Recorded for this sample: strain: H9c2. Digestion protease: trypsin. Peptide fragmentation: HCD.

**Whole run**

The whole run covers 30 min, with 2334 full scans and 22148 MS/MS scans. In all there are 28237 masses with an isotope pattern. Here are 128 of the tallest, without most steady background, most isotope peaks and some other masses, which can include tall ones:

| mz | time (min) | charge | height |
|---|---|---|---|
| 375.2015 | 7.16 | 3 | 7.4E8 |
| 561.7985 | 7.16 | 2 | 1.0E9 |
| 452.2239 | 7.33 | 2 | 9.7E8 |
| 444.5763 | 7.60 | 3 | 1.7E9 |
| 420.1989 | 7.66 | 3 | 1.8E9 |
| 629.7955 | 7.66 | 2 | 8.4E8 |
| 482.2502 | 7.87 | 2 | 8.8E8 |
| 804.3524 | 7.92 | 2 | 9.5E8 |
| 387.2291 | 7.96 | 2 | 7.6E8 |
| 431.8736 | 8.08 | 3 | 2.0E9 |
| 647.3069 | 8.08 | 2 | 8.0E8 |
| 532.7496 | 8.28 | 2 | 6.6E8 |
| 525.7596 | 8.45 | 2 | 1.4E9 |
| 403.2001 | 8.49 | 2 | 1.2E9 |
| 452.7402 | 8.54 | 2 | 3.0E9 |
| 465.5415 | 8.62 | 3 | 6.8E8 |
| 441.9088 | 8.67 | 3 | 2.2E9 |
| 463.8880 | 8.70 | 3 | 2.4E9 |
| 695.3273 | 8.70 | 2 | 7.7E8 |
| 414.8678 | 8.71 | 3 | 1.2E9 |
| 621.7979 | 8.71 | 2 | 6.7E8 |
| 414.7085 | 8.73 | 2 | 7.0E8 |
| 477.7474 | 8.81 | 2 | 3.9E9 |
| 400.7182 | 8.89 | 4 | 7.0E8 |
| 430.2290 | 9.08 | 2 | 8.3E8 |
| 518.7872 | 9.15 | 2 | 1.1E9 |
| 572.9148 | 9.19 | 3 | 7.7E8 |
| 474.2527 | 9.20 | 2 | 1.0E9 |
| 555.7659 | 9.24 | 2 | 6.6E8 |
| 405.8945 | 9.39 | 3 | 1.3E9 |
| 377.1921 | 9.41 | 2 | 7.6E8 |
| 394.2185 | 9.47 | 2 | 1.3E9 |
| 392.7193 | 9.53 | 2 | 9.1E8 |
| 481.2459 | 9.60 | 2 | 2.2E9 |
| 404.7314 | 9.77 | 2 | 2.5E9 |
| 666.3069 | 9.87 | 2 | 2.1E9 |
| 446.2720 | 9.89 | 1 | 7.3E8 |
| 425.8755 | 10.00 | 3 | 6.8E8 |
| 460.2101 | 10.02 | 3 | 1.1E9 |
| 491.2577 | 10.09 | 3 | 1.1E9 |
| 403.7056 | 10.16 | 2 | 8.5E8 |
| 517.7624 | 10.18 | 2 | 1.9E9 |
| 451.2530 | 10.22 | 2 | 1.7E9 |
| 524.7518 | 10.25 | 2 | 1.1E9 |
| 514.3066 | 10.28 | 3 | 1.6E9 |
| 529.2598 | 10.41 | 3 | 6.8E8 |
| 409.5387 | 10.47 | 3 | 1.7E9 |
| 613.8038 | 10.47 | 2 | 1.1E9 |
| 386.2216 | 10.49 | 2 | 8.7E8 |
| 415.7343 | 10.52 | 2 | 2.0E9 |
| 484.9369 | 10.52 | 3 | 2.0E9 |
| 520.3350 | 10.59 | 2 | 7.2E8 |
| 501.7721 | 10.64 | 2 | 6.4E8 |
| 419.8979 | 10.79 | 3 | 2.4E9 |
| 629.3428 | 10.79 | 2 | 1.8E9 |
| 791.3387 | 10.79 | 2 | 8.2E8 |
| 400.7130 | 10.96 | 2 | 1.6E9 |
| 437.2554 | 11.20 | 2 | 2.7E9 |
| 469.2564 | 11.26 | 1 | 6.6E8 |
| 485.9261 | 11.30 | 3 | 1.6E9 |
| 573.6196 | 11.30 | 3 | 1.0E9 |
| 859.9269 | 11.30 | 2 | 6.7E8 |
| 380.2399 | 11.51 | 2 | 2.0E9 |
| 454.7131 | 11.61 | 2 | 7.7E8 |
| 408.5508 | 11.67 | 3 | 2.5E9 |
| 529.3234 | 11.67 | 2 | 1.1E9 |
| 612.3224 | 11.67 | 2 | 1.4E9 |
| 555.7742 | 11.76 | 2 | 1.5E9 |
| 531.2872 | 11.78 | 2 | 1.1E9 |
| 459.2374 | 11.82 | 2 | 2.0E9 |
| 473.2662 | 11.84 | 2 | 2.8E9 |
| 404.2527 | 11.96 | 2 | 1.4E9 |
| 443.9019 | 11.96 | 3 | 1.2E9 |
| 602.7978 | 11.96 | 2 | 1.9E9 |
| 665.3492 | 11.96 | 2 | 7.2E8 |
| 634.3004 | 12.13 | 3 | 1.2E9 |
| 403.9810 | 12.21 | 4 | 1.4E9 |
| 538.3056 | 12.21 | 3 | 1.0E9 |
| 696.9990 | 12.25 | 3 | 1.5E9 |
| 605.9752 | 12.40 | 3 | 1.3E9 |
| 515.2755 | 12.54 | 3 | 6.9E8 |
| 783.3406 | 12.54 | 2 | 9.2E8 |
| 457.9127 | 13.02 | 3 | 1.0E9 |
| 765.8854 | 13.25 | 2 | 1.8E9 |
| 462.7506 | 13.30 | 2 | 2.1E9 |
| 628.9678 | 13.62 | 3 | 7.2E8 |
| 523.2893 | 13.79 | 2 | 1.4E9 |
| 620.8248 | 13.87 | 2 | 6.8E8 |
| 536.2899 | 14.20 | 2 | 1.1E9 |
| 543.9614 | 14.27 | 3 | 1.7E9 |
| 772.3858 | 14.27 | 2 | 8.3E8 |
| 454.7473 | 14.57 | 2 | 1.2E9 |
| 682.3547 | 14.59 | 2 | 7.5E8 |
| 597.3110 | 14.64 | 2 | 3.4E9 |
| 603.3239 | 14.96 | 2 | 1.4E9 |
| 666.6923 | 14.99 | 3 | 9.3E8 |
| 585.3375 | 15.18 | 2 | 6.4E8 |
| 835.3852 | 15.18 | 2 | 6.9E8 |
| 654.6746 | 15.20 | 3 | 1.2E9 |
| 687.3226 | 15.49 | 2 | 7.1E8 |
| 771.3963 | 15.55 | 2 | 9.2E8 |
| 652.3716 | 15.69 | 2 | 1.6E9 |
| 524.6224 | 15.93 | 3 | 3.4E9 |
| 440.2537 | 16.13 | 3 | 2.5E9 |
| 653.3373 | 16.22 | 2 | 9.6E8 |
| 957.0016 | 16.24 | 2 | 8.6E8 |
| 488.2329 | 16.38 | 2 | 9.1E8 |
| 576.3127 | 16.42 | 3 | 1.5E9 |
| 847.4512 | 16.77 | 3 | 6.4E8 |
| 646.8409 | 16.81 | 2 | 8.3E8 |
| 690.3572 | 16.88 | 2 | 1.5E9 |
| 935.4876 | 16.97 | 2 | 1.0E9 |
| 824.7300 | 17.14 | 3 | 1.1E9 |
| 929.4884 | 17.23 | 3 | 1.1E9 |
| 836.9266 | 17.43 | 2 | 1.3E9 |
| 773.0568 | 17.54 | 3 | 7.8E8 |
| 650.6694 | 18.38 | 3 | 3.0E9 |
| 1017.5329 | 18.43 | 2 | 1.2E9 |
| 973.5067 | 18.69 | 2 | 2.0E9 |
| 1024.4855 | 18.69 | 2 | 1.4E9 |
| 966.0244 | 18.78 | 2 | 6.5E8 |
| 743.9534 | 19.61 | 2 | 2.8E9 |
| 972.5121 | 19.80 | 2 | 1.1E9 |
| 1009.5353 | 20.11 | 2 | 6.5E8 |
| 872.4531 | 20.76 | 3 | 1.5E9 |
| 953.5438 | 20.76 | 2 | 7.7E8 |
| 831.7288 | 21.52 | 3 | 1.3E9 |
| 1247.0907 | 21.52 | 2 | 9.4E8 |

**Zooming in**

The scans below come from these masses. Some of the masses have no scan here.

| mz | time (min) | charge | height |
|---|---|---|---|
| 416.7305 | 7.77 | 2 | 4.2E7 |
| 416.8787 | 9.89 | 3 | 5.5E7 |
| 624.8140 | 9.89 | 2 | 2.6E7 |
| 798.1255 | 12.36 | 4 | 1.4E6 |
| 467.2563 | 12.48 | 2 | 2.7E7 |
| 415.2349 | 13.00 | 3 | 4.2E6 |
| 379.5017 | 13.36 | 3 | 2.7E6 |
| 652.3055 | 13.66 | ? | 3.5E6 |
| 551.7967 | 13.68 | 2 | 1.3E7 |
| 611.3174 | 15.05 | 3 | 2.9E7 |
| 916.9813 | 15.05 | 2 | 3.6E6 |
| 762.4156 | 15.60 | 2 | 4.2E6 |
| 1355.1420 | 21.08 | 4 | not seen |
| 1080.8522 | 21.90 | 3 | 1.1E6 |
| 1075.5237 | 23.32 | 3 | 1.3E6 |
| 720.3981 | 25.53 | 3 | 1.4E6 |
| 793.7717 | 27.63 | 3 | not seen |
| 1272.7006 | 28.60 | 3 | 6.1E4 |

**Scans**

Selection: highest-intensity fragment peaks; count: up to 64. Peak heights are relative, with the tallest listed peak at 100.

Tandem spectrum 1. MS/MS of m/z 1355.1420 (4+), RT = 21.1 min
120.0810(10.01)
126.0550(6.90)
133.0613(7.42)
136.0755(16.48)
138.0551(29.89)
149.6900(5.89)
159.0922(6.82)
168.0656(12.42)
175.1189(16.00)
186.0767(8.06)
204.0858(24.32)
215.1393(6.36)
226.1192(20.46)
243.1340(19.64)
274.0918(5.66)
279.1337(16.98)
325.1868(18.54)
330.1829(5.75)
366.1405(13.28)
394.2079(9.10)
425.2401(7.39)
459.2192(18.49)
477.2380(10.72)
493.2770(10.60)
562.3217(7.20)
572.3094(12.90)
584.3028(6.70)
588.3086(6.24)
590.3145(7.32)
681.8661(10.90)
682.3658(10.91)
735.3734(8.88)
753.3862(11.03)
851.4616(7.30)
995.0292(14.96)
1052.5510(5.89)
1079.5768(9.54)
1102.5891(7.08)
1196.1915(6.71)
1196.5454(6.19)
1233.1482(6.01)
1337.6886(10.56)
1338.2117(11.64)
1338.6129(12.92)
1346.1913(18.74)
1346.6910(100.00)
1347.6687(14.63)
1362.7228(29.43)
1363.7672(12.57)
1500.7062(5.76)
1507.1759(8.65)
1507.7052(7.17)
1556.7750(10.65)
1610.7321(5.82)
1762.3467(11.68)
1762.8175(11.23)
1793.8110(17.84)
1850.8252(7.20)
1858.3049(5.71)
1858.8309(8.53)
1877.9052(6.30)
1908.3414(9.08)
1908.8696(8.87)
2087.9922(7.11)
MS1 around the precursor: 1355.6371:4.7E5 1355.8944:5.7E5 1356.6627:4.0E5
Explained peaks: nothing assigned
Proposed peptide: not identified

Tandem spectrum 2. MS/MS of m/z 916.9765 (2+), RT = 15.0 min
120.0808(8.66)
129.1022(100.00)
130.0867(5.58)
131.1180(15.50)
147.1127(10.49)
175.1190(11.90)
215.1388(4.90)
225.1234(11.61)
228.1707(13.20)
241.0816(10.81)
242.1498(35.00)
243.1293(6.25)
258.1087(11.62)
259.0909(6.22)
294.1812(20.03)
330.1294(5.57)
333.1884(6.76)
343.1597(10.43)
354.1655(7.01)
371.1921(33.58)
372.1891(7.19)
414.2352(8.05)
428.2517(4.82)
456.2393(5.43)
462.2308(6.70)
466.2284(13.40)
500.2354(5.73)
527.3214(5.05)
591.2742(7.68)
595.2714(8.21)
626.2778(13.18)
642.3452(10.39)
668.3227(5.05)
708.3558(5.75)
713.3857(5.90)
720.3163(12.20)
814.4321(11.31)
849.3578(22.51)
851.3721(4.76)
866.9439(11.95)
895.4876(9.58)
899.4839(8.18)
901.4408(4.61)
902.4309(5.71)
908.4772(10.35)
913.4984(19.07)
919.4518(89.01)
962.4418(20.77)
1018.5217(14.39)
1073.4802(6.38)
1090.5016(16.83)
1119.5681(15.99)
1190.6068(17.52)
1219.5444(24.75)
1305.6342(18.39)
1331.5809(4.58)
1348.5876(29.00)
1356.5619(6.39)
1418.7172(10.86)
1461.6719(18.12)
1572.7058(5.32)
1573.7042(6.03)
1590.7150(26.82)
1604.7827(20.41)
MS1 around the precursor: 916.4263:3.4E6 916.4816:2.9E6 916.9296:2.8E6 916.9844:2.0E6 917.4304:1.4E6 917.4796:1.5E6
Explained peaks: [(129.1022, "y(1)-H2O+"), (919.4518, "y(8)+"), (1604.7827, "y(15)+"), (294.1812, "y(2)+"), (913.4984, "b(9)+"), (1305.6342, "y(12)+"), (1190.6068, "y(11)+"), (1119.5681, "y(10)+"), (1018.5217, "y(9)+"), (466.2284, "y(4)+"), (228.1707, "b(2)+"), (626.2778, "internal-PNLEGD"), (866.9439, "y(16)++"), (814.4321, "b(8)+"), (1418.7172, "y(13)+"), (147.1127, "y(1)+"), (642.3452, "b(6)+"), (895.4876, "b(9)-H2O+"), (120.0808, "immonium F"), (595.2714, "y(5)+"), (414.2352, "b(4)+"), (713.3857, "b(7)+"), (708.3558, "y(6)+"), (902.4309, "y(8)-NH3+"), (130.0867, "y(1)-NH3+"), (527.3214, "b(5)+"), (428.2517, "internal-KGEL"), (901.4408, "y(8)-H2O+")]
Proposed peptide: VKGELDATVPNLEGDFK with an M+1 precursor
Assignment confidence: 99%

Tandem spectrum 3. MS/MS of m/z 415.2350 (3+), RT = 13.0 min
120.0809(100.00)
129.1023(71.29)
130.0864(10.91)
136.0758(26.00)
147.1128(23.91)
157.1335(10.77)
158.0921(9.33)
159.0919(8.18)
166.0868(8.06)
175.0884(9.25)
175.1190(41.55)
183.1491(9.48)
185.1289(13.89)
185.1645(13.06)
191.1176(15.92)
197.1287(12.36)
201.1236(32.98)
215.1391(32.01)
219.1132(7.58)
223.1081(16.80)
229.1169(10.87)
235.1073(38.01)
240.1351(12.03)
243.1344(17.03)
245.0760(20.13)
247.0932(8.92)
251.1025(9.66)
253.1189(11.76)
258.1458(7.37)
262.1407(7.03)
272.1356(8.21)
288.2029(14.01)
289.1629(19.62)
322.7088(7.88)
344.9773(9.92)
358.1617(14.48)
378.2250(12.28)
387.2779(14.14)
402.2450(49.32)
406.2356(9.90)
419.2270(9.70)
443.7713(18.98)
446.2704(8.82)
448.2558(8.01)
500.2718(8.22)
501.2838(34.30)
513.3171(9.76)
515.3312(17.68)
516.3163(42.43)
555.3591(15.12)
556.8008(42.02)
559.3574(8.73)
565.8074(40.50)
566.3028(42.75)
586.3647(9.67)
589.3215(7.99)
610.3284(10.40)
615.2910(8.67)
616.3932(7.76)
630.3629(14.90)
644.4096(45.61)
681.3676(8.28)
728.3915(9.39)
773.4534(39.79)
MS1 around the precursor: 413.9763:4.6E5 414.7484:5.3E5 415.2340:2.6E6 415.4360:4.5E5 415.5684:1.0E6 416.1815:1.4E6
Explained peaks: [(644.4096, "y(5)+"), (516.3163, "y(4)+"), (556.8008, "y(9)-H2O++"), (175.1190, "y(1)+"), (565.8074, "y(9)++"), (773.4534, "y(6)+"), (501.2838, "y(8)++"), (215.1391, "a(2)+"), (443.7713, "y(7)++"), (243.1344, "b(2)+"), (358.1617, "b(3)+"), (288.2029, "y(2)+"), (378.2250, "y(6)-H2O++"), (728.3915, "b(6)+"), (158.0921, "y(1)-NH3+"), (322.7088, "y(5)++")]
Proposed peptide: IEDLEKEVLR
Assignment confidence: 99%
Likely also present: LKEEIDLLNR [z=3] - y(2)+ 289.1629, y(3)+ 402.2450, b(4)+ 500.2718, y(4)+ 515.3312, y(5)+ 630.3629

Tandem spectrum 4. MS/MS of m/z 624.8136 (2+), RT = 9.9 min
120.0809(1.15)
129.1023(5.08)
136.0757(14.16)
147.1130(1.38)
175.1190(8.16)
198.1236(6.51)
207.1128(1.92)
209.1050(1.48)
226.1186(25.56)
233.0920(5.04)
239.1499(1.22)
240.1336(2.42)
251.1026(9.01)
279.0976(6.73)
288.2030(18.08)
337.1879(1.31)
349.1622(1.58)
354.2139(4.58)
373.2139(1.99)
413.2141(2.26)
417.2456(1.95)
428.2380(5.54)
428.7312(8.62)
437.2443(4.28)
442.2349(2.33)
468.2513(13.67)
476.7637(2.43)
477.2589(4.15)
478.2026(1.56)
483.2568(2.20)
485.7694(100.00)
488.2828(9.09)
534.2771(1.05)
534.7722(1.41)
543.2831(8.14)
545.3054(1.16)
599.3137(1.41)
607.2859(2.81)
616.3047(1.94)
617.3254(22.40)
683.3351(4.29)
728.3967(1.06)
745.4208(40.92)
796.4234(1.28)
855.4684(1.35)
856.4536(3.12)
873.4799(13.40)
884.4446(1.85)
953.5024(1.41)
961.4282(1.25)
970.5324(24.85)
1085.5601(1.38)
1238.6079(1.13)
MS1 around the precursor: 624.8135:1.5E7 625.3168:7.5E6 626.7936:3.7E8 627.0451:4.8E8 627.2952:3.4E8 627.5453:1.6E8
Explained peaks: [(485.7694, "y(8)++"), (745.4208, "y(6)+"), (226.1186, "internal-PQ"), (970.5324, "y(8)+"), (617.3254, "y(5)+"), (288.2030, "y(2)+"), (136.0757, "immonium Y"), (873.4799, "y(7)+"), (488.2828, "y(4)+"), (251.1026, "a(2)+"), (428.7312, "y(7)-NH3++"), (175.1190, "y(1)+"), (543.2831, "y(9)++"), (279.0976, "b(2)+"), (198.1236, "internal-PQ-CO"), (428.2380, "y(7)-H2O++"), (354.2139, "internal-PQK"), (683.3351, "internal-PQKEAE"), (437.2443, "y(7)++"), (477.2589, "y(8)-NH3++"), (856.4536, "y(7)-NH3+"), (476.7637, "y(8)-H2O++"), (483.2568, "internal-PQKE"), (373.2139, "y(6)++"), (417.2456, "y(3)+"), (616.3047, "prec-NH3++"), (599.3137, "y(5)-H2O+"), (534.7722, "y(9)-NH3++"), (953.5024, "y(8)-NH3+"), (1085.5601, "y(9)+"), (855.4684, "y(7)-H2O+"), (961.4282, "b(8)+"), (728.3967, "y(6)-NH3+"), (534.2771, "y(9)-H2O++")]
Proposed peptide: YDPQKEAELR
Assignment confidence: 99%

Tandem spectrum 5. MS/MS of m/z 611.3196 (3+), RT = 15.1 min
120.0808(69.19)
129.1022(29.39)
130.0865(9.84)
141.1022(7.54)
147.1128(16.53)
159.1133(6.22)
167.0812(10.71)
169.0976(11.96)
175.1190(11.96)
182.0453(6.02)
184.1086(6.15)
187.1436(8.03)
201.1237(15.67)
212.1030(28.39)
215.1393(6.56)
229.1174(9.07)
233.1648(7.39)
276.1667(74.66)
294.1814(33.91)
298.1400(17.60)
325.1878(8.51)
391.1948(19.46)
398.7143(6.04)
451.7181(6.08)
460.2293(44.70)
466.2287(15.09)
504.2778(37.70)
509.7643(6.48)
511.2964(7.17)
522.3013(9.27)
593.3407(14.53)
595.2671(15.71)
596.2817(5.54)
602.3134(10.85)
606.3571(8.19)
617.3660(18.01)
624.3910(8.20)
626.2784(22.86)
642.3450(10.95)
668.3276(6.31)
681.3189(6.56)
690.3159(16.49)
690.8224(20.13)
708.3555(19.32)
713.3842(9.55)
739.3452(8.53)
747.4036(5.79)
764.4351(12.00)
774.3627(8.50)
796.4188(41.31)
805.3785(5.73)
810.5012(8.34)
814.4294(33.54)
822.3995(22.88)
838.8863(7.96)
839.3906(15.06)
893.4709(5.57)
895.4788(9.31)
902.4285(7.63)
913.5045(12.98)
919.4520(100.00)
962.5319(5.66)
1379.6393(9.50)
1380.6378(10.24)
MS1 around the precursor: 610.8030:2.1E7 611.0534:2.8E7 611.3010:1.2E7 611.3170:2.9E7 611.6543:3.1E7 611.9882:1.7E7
Explained peaks: [(919.4520, "y(8)+"), (120.0808, "immonium F"), (460.2293, "y(8)++"), (796.4188, "b(8)-H2O+"), (294.1814, "y(2)+"), (814.4294, "b(8)+"), (129.1022, "y(1)-H2O+"), (212.1030, "internal-PN"), (822.3995, "y(7)+"), (626.2784, "internal-PNLEGD"), (391.1948, "y(3)-H2O+"), (708.3555, "y(6)+"), (298.1400, "y(5)++"), (147.1128, "y(1)+"), (595.2671, "y(5)+"), (201.1237, "internal-TV"), (466.2287, "y(4)+"), (913.5045, "b(9)+"), (642.3450, "b(6)+"), (130.0865, "y(1)-NH3+"), (713.3842, "b(7)+"), (229.1174, "internal-LD"), (325.1878, "internal-PNL"), (902.4285, "y(8)-NH3+"), (509.7643, "y(9)++"), (184.1086, "internal-PN-CO"), (451.7181, "y(8)-NH3++"), (398.7143, "b(8)-H2O++"), (805.3785, "y(7)-NH3+")]
Proposed peptide: VKGELDATVPNLEGDFK
Assignment confidence: 99%
Likely also present: VSGQGLHEGHTFEPAEFIIDTR [z=4] - y(1)+ 175.1190, y(2)+ 276.1667, y(4)+ 504.2778, y(5)+ 617.3660, y(6)+ 764.4351, y(7)+ 893.4709, b(13)+ 1379.6393

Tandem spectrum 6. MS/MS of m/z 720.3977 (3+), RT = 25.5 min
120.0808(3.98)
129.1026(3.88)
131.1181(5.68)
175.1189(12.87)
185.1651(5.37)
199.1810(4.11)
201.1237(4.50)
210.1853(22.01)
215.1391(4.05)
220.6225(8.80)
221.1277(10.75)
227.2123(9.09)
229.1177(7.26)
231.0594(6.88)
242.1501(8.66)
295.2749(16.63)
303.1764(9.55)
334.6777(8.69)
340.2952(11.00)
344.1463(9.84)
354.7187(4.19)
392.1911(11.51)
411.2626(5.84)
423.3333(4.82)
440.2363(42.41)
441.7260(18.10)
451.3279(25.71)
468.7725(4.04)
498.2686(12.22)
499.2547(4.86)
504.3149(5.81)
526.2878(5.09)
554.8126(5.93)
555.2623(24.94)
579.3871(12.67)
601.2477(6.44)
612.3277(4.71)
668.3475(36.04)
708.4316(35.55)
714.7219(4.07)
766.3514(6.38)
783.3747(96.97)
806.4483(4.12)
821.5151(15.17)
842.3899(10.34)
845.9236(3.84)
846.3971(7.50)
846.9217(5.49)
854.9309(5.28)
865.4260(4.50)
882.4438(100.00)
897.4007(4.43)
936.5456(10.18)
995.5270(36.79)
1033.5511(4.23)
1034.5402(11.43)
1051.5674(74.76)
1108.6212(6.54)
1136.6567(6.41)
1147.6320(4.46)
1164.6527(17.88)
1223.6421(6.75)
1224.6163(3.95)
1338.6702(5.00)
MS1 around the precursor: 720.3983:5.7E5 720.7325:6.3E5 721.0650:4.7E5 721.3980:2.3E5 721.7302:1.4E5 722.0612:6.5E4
Explained peaks: nothing assigned
Proposed peptide: not identified

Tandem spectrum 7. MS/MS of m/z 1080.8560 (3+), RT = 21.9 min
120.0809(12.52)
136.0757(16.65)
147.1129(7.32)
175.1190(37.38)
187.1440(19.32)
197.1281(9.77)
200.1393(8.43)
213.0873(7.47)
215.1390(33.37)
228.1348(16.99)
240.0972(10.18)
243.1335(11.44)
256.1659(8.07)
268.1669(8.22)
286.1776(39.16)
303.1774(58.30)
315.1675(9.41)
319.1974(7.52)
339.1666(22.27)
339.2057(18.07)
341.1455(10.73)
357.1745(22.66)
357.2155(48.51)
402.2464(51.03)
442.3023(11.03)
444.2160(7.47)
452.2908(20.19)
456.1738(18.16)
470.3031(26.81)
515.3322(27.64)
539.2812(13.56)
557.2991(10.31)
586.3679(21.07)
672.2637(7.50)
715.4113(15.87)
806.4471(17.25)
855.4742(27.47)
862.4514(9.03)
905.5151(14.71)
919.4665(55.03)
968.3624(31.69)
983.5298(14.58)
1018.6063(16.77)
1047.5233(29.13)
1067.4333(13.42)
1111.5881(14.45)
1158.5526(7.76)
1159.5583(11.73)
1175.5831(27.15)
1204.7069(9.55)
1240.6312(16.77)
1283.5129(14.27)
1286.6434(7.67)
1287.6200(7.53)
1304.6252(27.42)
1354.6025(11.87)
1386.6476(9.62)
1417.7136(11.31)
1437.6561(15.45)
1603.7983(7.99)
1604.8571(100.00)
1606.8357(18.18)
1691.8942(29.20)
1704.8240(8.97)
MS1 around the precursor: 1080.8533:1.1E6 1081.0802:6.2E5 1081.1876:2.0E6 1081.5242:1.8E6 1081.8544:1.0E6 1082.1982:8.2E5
Explained peaks: [(303.1774, "y(2)+"), (919.4665, "y(8)+"), (402.2464, "y(3)+"), (357.2155, "b(4)+"), (286.1776, "b(3)+"), (175.1190, "y(1)+"), (215.1390, "b(2)+"), (1047.5233, "y(9)+"), (515.3322, "y(4)+"), (855.4742, "y(8)-CH4SO+"), (1304.6252, "y(11)+"), (1175.5831, "y(10)+"), (470.3031, "b(5)+"), (586.3679, "y(5)+"), (452.2908, "b(5)-H2O+"), (187.1440, "a(2)+"), (456.1738, "internal-PDQD"), (339.2057, "b(4)-H2O+"), (228.1348, "internal-VQ"), (1240.6312, "y(11)-CH4SO+"), (136.0757, "immonium Y"), (715.4113, "y(6)+"), (1437.6561, "b(13)+"), (983.5298, "y(9)-CH4SO+"), (1111.5881, "y(10)-CH4SO+"), (120.0809, "immonium F"), (1159.5583, "b(11)+"), (1417.7136, "y(12)+"), (442.3023, "a(5)+"), (341.1455, "internal-PDQ"), (197.1281, "b(2)-H2O+"), (862.4514, "y(7)+"), (1704.8240, "y(15)+"), (200.1393, "internal-VQ-CO"), (268.1669, "b(3)-H2O+"), (256.1659, "internal-LAA"), (1158.5526, "y(20)++"), (213.0873, "internal-PD")]
Proposed peptide: TLAALPDQDSFYDVTDALEQQGM[+15.9949]EALVQR
Assignment confidence: 99%
Likely also present: EINLSPDSTSVIVSGLMVATK [z=2] - y(1)+ 147.1129, b(2)+ 243.1335, y(3)+ 319.1974, b(3)+ 357.1745, y(8)+ 806.4471, y(9)+ 905.5151, y(16)+ 1604.8571, y(17)+ 1691.8942

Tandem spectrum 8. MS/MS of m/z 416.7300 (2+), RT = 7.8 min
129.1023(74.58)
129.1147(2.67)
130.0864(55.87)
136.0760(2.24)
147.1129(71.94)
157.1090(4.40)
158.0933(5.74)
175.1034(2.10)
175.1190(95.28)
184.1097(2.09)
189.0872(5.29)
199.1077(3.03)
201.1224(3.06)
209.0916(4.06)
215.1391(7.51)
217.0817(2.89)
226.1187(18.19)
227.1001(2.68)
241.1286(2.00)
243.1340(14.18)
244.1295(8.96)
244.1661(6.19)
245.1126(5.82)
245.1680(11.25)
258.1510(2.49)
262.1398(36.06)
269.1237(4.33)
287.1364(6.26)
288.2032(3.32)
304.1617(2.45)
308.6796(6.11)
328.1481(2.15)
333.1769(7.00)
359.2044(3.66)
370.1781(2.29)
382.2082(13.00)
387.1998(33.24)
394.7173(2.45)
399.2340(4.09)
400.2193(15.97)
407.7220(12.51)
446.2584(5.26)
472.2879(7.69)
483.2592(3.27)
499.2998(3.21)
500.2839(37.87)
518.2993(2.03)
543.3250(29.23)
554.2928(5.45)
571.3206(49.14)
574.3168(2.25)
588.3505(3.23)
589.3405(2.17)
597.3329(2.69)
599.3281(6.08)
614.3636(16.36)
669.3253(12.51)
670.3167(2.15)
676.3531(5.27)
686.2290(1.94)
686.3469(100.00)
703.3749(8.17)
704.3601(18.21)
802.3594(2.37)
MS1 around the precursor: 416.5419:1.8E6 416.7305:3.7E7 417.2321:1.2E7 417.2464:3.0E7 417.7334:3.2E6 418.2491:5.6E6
Explained peaks: [(686.3469, "b(6)+"), (129.1023, "y(1)-H2O+"), (147.1129, "y(1)+"), (130.0864, "y(1)-NH3+"), (571.3206, "b(5)+"), (500.2839, "b(4)+"), (262.1398, "y(2)+"), (387.1998, "b(3)+"), (543.3250, "a(5)+"), (243.1340, "internal-EL"), (407.7220, "prec-H2O++"), (669.3253, "b(6)-NH3+"), (244.1295, "y(2)-H2O+"), (472.2879, "a(4)+"), (215.1391, "internal-EL-CO"), (333.1769, "y(3)+"), (245.1126, "y(2)-NH3+"), (554.2928, "b(5)-NH3+"), (676.3531, "y(6)+"), (446.2584, "y(4)+"), (359.2044, "a(3)+"), (483.2592, "b(4)-NH3+"), (129.1147, "a(1)+"), (241.1286, "b(2)-NH3+")]
Proposed peptide: RTELADK
Assignment confidence: 99%

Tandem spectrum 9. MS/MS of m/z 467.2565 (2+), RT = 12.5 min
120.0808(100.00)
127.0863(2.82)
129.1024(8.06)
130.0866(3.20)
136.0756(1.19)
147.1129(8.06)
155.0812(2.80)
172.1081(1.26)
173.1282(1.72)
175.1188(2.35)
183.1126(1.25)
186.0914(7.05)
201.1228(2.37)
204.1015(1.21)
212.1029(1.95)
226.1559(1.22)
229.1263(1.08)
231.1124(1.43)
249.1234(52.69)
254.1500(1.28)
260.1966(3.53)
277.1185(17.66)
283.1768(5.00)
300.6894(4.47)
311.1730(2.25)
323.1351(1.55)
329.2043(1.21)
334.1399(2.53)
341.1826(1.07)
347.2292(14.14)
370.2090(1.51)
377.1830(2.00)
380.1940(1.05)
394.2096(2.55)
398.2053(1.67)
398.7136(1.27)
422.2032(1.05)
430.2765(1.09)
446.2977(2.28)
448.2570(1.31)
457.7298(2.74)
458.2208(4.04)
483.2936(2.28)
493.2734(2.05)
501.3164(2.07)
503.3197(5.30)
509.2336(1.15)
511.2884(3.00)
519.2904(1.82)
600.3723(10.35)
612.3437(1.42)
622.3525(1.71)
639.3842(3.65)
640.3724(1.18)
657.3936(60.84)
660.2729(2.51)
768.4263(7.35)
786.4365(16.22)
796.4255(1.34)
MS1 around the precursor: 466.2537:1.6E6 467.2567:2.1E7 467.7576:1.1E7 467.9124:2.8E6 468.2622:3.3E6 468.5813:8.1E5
Explained peaks: [(120.0808, "immonium F"), (657.3936, "y(7)+"), (249.1234, "a(2)+"), (277.1185, "b(2)+"), (786.4365, "y(8)+"), (347.2292, "y(3)+"), (600.3723, "y(6)+"), (129.1024, "y(1)-H2O+"), (147.1129, "y(1)+"), (768.4263, "y(8)-H2O+"), (503.3197, "y(5)+"), (300.6894, "y(6)++"), (639.3842, "y(7)-H2O+"), (260.1966, "y(2)+"), (130.0866, "y(1)-NH3+"), (127.0863, "internal-GP-CO"), (155.0812, "internal-GP"), (334.1399, "b(3)+"), (201.1228, "internal-SL"), (446.2977, "y(4)+"), (311.1730, "internal-GPGV"), (212.1029, "internal-GPG"), (173.1282, "internal-SL-CO"), (254.1500, "internal-PGV"), (183.1126, "internal-SL-H2O"), (329.2043, "y(7)++"), (640.3724, "y(7)-NH3+"), (341.1826, "internal-PGVS")]
Proposed peptide: FEGPGVSLK
Assignment confidence: 99%

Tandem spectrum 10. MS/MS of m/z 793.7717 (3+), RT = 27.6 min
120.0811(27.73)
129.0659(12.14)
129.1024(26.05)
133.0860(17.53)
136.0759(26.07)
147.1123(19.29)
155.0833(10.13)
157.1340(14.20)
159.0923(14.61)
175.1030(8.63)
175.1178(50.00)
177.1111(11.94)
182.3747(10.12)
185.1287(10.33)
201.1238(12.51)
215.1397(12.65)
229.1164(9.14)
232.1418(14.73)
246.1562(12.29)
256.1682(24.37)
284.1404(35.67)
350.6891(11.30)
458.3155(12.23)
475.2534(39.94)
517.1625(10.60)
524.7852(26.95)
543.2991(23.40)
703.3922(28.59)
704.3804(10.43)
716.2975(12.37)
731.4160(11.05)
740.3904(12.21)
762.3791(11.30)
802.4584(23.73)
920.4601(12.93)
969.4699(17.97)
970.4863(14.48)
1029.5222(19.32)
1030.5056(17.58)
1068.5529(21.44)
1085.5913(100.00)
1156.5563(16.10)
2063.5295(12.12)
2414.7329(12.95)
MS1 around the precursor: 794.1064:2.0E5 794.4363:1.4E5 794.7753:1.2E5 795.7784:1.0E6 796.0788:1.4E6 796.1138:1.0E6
Explained peaks: [(1085.5913, "y(9)+"), (175.1178, "y(1)+"), (703.3922, "y(6)+"), (802.4584, "y(7)+"), (543.2991, "y(9)++"), (1068.5529, "b(9)+"), (969.4699, "b(8)+"), (232.1418, "y(2)+"), (159.0923, "immonium W"), (157.1340, "a(2)+"), (458.3155, "y(4)+"), (185.1287, "b(2)+")]
Proposed peptide: AIWNNIQEVLLPWVMNLIGR
Assignment confidence: 90%

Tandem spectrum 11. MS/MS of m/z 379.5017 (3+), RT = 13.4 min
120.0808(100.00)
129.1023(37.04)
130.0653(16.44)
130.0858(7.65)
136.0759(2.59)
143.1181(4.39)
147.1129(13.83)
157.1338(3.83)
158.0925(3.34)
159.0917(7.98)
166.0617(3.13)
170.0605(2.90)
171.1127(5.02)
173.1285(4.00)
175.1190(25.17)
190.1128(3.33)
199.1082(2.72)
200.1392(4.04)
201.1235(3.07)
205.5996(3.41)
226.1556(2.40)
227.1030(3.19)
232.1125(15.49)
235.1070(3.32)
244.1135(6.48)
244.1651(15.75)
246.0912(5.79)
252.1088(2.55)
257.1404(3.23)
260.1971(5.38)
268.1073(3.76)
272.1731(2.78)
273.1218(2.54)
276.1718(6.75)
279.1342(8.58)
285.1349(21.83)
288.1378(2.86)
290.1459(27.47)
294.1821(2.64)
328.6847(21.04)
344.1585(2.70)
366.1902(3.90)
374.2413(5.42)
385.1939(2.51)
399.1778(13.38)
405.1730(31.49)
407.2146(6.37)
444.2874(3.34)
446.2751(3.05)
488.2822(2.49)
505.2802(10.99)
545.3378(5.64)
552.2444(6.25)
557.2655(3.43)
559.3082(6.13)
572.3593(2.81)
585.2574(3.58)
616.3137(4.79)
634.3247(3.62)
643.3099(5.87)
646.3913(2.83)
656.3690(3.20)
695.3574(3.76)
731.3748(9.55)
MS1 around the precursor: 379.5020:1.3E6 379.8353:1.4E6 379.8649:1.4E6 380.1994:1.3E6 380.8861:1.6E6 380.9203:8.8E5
Explained peaks: [(120.0808, "immonium F"), (405.1730, "y(3)+"), (290.1459, "y(2)+"), (175.1190, "y(1)+"), (285.1349, "b(2)+"), (399.1778, "b(3)+"), (159.0917, "immonium W"), (552.2444, "y(4)+"), (585.2574, "b(4)+"), (557.2655, "a(4)+"), (158.0925, "y(1)-NH3+"), (257.1404, "a(2)+"), (252.1088, "internal-HN"), (273.1218, "y(2)-NH3+")]
Proposed peptide: FHNWFDDR
Assignment confidence: 99%
Likely also present: FKMPEMNIK [z=3] - y(1)+ 147.1129, y(2)+ 260.1971, b(2)+ 276.1718, y(3)+ 374.2413, b(3)+ 407.2146, y(4)+ 505.2802, y(5)+ 634.3247, y(6)+ 731.3748

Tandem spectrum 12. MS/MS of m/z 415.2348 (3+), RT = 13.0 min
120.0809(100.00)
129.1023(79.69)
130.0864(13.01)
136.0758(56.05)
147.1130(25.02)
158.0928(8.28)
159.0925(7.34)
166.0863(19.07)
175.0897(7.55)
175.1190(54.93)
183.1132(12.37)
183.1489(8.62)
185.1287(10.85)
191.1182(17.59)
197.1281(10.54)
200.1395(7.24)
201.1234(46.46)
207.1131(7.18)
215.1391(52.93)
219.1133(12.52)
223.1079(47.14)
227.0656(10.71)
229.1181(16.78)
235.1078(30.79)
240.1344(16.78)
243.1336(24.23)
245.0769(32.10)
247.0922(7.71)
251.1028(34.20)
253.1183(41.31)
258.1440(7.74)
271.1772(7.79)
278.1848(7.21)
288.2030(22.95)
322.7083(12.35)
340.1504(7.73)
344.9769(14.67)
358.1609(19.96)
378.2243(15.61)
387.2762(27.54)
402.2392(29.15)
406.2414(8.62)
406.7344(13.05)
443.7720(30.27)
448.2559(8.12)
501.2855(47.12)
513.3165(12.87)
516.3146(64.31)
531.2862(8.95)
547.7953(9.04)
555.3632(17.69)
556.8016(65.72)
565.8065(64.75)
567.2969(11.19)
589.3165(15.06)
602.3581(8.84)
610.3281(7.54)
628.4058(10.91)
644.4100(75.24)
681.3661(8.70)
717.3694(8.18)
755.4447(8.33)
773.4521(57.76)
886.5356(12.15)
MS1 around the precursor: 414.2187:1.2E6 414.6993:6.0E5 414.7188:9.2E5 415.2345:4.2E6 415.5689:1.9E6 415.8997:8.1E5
Same precursor as scan 3 and at about the same time. The peaks in common include scan 3's y(2)+, y(4)+, y(5)+, y(5)++, y(6)+, y(7)++, y(8)++ and y(9)++.
Explained peaks: [(644.4100, "y(5)+"), (556.8016, "y(9)-H2O++"), (565.8065, "y(9)++"), (516.3146, "y(4)+"), (773.4521, "y(6)+"), (175.1190, "y(1)+"), (215.1391, "a(2)+"), (501.2855, "y(8)++"), (201.1234, "internal-DL-CO"), (245.0769, "internal-ED"), (443.7720, "y(7)++"), (243.1336, "b(2)+"), (288.2030, "y(2)+"), (358.1609, "b(3)+"), (229.1181, "internal-DL"), (240.1344, "internal-EK-H2O"), (378.2243, "y(6)-H2O++"), (322.7083, "y(5)++"), (886.5356, "y(7)+"), (227.0656, "internal-ED-H2O"), (755.4447, "y(6)-H2O+"), (158.0928, "y(1)-NH3+"), (271.1772, "y(2)-NH3+"), (258.1440, "internal-EK"), (340.1504, "b(3)-H2O+")]
Proposed peptide: IEDLEKEVLR
Assignment confidence: 99%

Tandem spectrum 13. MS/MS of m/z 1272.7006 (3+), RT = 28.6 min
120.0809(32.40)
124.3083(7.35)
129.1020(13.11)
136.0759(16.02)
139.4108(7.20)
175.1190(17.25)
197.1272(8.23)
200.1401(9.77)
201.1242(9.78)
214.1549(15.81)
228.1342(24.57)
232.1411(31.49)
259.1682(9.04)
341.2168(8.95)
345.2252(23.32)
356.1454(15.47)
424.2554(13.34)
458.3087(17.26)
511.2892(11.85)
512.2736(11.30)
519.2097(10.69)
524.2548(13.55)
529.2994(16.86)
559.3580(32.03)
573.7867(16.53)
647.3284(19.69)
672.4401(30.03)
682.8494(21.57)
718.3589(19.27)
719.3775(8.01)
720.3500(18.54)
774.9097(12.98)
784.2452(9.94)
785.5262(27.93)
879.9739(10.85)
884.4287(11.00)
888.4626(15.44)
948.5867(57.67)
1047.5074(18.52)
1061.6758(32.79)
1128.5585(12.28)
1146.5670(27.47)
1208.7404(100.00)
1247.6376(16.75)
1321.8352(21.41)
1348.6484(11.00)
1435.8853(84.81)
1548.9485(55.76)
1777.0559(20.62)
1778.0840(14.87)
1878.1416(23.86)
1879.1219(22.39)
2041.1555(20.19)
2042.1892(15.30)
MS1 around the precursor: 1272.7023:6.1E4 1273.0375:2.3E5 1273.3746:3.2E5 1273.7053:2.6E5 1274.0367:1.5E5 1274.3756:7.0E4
Explained peaks: [(1208.7404, "y(10)+"), (1435.8853, "y(12)+"), (948.5867, "y(8)+"), (1548.9485, "y(13)+"), (1061.6758, "y(9)+"), (120.0809, "immonium F"), (559.3580, "y(5)+"), (232.1411, "y(2)+"), (672.4401, "y(6)+"), (785.5262, "y(7)+"), (1146.5670, "b(10)+"), (228.1342, "internal-LN"), (345.2252, "y(3)+"), (1321.8352, "y(11)+"), (1777.0559, "y(15)+"), (2041.1555, "y(17)+"), (1047.5074, "b(9)+"), (458.3087, "y(4)+"), (175.1190, "y(1)+"), (529.2994, "b(5)+"), (136.0759, "immonium Y"), (214.1549, "a(2)+"), (356.1454, "internal-PEE"), (424.2554, "b(4)-H2O+"), (1128.5585, "b(10)-H2O+"), (511.2892, "b(5)-H2O+"), (512.2736, "b(5)-NH3+"), (884.4287, "b(8)+"), (519.2097, "internal-PEEY"), (201.1242, "internal-LS"), (200.1401, "internal-LN-CO"), (341.2168, "internal-LNL")]
Proposed peptide: QLSLSPEEYVFAALNLYTDIINIFLYILTIIGR
Assignment confidence: 99%

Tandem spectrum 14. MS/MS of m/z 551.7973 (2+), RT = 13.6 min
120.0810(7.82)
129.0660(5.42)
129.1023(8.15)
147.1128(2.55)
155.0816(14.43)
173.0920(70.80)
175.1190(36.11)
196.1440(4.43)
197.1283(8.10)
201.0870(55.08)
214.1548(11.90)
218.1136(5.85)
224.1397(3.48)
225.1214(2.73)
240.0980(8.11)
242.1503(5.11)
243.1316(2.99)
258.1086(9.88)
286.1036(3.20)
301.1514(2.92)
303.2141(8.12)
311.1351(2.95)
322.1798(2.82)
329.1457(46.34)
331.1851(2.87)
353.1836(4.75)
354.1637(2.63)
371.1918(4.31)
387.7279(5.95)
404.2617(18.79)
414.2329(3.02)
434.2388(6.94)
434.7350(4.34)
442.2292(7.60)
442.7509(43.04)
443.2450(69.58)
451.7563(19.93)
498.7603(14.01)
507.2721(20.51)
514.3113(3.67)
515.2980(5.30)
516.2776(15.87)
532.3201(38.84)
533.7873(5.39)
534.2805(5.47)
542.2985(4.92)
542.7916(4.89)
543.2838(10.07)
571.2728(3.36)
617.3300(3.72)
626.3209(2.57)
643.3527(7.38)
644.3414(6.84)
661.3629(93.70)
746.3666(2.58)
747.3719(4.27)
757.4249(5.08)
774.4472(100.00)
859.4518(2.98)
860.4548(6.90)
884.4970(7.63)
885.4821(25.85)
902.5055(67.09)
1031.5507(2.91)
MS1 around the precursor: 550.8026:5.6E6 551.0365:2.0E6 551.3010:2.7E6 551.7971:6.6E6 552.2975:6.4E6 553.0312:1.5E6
Explained peaks: [(774.4472, "y(7)+"), (661.3629, "y(6)+"), (173.0920, "a(2)+"), (443.2450, "y(8)-NH3++"), (902.5055, "y(8)+"), (201.0870, "b(2)+"), (329.1457, "b(3)+"), (442.7509, "b(8)++"), (885.4821, "y(8)-NH3+"), (507.2721, "b(9)++"), (451.7563, "y(8)++"), (516.2776, "y(9)++"), (498.7603, "b(9)-NH3++"), (214.1548, "internal-QL-CO"), (543.2838, "prec-NH3++"), (258.1086, "internal-EQ"), (240.0980, "internal-EQ-H2O"), (884.4970, "b(8)+"), (442.2292, "b(4)+"), (643.3527, "y(6)-H2O+"), (434.2388, "b(8)-NH3++"), (644.3414, "y(6)-NH3+"), (387.7279, "y(7)++"), (242.1503, "internal-QL"), (757.4249, "y(7)-NH3+"), (542.7916, "prec-H2O++"), (353.1836, "internal-EQL-H2O"), (371.1918, "internal-EQL"), (414.2329, "a(4)+"), (311.1351, "b(3)-H2O+"), (301.1514, "a(3)+"), (1031.5507, "y(9)+"), (331.1851, "y(6)++"), (322.1798, "y(6)-H2O++")]
Proposed peptide: AEQLSKAREA
Assignment confidence: 50%
Competing matches: EAQLSKAREA, 25%; something unlisted, 25%
The peaks leave doubt about the order of one residue pair.

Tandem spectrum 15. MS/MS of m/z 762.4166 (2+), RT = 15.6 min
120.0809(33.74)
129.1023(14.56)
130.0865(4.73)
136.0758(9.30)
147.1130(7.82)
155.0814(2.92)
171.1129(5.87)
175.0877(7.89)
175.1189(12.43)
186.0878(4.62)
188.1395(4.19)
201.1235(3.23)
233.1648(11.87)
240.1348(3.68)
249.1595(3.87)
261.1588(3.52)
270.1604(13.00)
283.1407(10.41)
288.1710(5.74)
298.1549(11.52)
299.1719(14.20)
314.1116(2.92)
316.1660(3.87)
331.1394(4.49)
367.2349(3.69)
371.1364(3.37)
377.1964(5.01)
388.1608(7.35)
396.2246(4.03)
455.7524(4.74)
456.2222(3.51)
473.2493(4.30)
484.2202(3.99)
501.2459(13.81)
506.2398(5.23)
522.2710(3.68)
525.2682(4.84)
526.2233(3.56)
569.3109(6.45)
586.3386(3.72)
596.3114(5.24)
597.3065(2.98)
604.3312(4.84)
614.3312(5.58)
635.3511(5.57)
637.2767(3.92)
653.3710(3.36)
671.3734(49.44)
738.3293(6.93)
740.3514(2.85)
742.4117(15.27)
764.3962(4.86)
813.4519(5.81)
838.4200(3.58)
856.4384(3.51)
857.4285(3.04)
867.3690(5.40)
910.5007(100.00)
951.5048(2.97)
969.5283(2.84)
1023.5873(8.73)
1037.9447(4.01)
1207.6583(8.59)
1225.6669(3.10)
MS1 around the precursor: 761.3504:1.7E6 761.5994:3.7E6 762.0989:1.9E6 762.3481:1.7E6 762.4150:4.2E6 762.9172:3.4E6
Explained peaks: [(910.5007, "y(9)+"), (671.3734, "y(6)+"), (742.4117, "y(7)+"), (129.1023, "y(1)-H2O+"), (299.1719, "b(3)+"), (501.2459, "b(4)+"), (283.1407, "internal-PGQ"), (1023.5873, "y(10)+"), (1207.6583, "y(11)-H2O+"), (147.1130, "y(1)+"), (388.1608, "internal-GQW[+15.9949]"), (171.1129, "b(2)+"), (813.4519, "y(8)+"), (288.1710, "internal-W[+15.9949]L-CO"), (614.3312, "b(5)+"), (525.2682, "internal-PGQLE"), (604.3312, "y(11)-H2O++"), (455.7524, "y(9)++"), (130.0865, "y(1)-NH3+"), (186.0878, "internal-GQ"), (331.1394, "internal-QW[+15.9949]"), (473.2493, "a(4)+"), (396.2246, "internal-PGQL"), (484.2202, "b(4)-NH3+"), (316.1660, "internal-W[+15.9949]L"), (586.3386, "a(5)+"), (240.1348, "internal-PAA"), (522.2710, "internal-PAAPGQ"), (1225.6669, "y(11)+"), (597.3065, "b(5)-NH3+"), (155.0814, "internal-PG")]
Proposed peptide: LGQW[+15.9949]LPAAPGQLEK
Assignment confidence: 90%

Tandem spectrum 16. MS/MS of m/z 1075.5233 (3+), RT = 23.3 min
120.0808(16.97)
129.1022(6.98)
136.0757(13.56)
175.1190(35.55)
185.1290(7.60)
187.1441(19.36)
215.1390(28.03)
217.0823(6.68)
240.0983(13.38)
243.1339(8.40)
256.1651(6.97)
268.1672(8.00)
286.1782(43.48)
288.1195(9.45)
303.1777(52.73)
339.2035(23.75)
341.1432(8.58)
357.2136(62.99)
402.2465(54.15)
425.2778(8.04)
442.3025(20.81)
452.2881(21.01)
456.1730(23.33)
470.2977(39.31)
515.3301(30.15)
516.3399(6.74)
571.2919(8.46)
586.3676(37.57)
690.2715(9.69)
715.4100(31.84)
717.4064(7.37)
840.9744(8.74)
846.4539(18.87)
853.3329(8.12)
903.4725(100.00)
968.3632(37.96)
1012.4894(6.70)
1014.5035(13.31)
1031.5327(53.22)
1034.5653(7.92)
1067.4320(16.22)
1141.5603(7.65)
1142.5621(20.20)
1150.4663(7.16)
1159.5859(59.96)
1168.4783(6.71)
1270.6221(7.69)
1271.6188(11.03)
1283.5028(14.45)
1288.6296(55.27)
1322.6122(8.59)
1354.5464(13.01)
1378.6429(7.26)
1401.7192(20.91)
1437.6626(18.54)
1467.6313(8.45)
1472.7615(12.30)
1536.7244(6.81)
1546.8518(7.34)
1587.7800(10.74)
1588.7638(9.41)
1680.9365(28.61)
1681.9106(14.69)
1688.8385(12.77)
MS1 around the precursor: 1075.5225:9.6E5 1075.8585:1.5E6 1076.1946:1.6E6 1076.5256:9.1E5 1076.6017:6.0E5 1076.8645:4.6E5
Compared with scan 7, the neutral mass is about 16.00 Da lighter. Recurring here: that scan's b(5)+, b(13)+, y(1)+, y(2)+, y(3)+, y(4)+, y(5)+ and y(6)+. Moved by the same mass: scan 7's y(7)+ to 846.4539, y(8)+ to 903.4725, y(9)+ to 1031.5327, y(11)+ to 1288.6296, y(12)+ to 1401.7192.
Explained peaks: [(903.4725, "y(8)+"), (357.2136, "b(4)+"), (1288.6296, "y(11)+"), (402.2465, "y(3)+"), (1031.5327, "y(9)+"), (303.1777, "y(2)+"), (286.1782, "b(3)+"), (470.2977, "b(5)+"), (586.3676, "y(5)+"), (175.1190, "y(1)+"), (715.4100, "y(6)+"), (515.3301, "y(4)+"), (215.1390, "b(2)+"), (339.2035, "b(4)-H2O+"), (456.1730, "internal-PDQD"), (452.2881, "b(5)-H2O+"), (1401.7192, "y(12)+"), (442.3025, "a(5)+"), (1142.5621, "y(10)-NH3+"), (187.1441, "a(2)+"), (846.4539, "y(7)+"), (1437.6626, "b(13)+"), (120.0808, "immonium F"), (136.0757, "immonium Y"), (1014.5035, "y(9)-NH3+"), (1688.8385, "y(15)+"), (1472.7615, "y(13)+"), (1271.6188, "y(11)-H2O+ M+1"), (1587.7800, "y(14)+"), (690.2715, "internal-PDQDSF"), (288.1195, "internal-TDA"), (341.1432, "internal-PDQ"), (571.2919, "y(10)-H2O++"), (243.1339, "internal-LE"), (268.1672, "b(3)-H2O+"), (1270.6221, "y(11)-H2O+"), (1141.5603, "b(11)-H2O+"), (185.1290, "internal-LA"), (256.1651, "internal-LAA"), (1536.7244, "b(14)+"), (1012.4894, "b(10)+"), (217.0823, "internal-TD")]
Proposed peptide: TLAALPDQDSFYDVTDALEQQGMEALVQR
Assignment confidence: 99%

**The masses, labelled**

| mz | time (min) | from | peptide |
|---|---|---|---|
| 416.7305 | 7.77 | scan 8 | RTELADK |
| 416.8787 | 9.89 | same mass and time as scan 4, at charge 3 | YDPQKEAELR |
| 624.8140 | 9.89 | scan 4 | YDPQKEAELR |
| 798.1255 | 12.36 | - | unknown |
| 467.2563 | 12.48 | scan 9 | FEGPGVSLK |
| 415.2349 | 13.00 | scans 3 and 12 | IEDLEKEVLR |
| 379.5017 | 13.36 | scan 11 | FHNWFDDR |
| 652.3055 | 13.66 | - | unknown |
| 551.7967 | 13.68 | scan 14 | AEQLSKAREA (only a guess) |
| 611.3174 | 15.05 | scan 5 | VKGELDATVPNLEGDFK |
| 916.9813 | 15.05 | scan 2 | VKGELDATVPNLEGDFK with an M+1 precursor |
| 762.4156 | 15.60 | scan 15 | LGQW[+15.9949]LPAAPGQLEK |
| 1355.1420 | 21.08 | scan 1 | unknown |
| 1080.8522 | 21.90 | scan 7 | TLAALPDQDSFYDVTDALEQQGM[+15.9949]EALVQR |
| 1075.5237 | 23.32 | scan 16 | TLAALPDQDSFYDVTDALEQQGMEALVQR |
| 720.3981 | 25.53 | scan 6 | unknown |
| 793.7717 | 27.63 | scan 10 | AIWNNIQEVLLPWVMNLIGR |
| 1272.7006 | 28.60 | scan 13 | QLSLSPEEYVFAALNLYTDIINIFLYILTIIGR |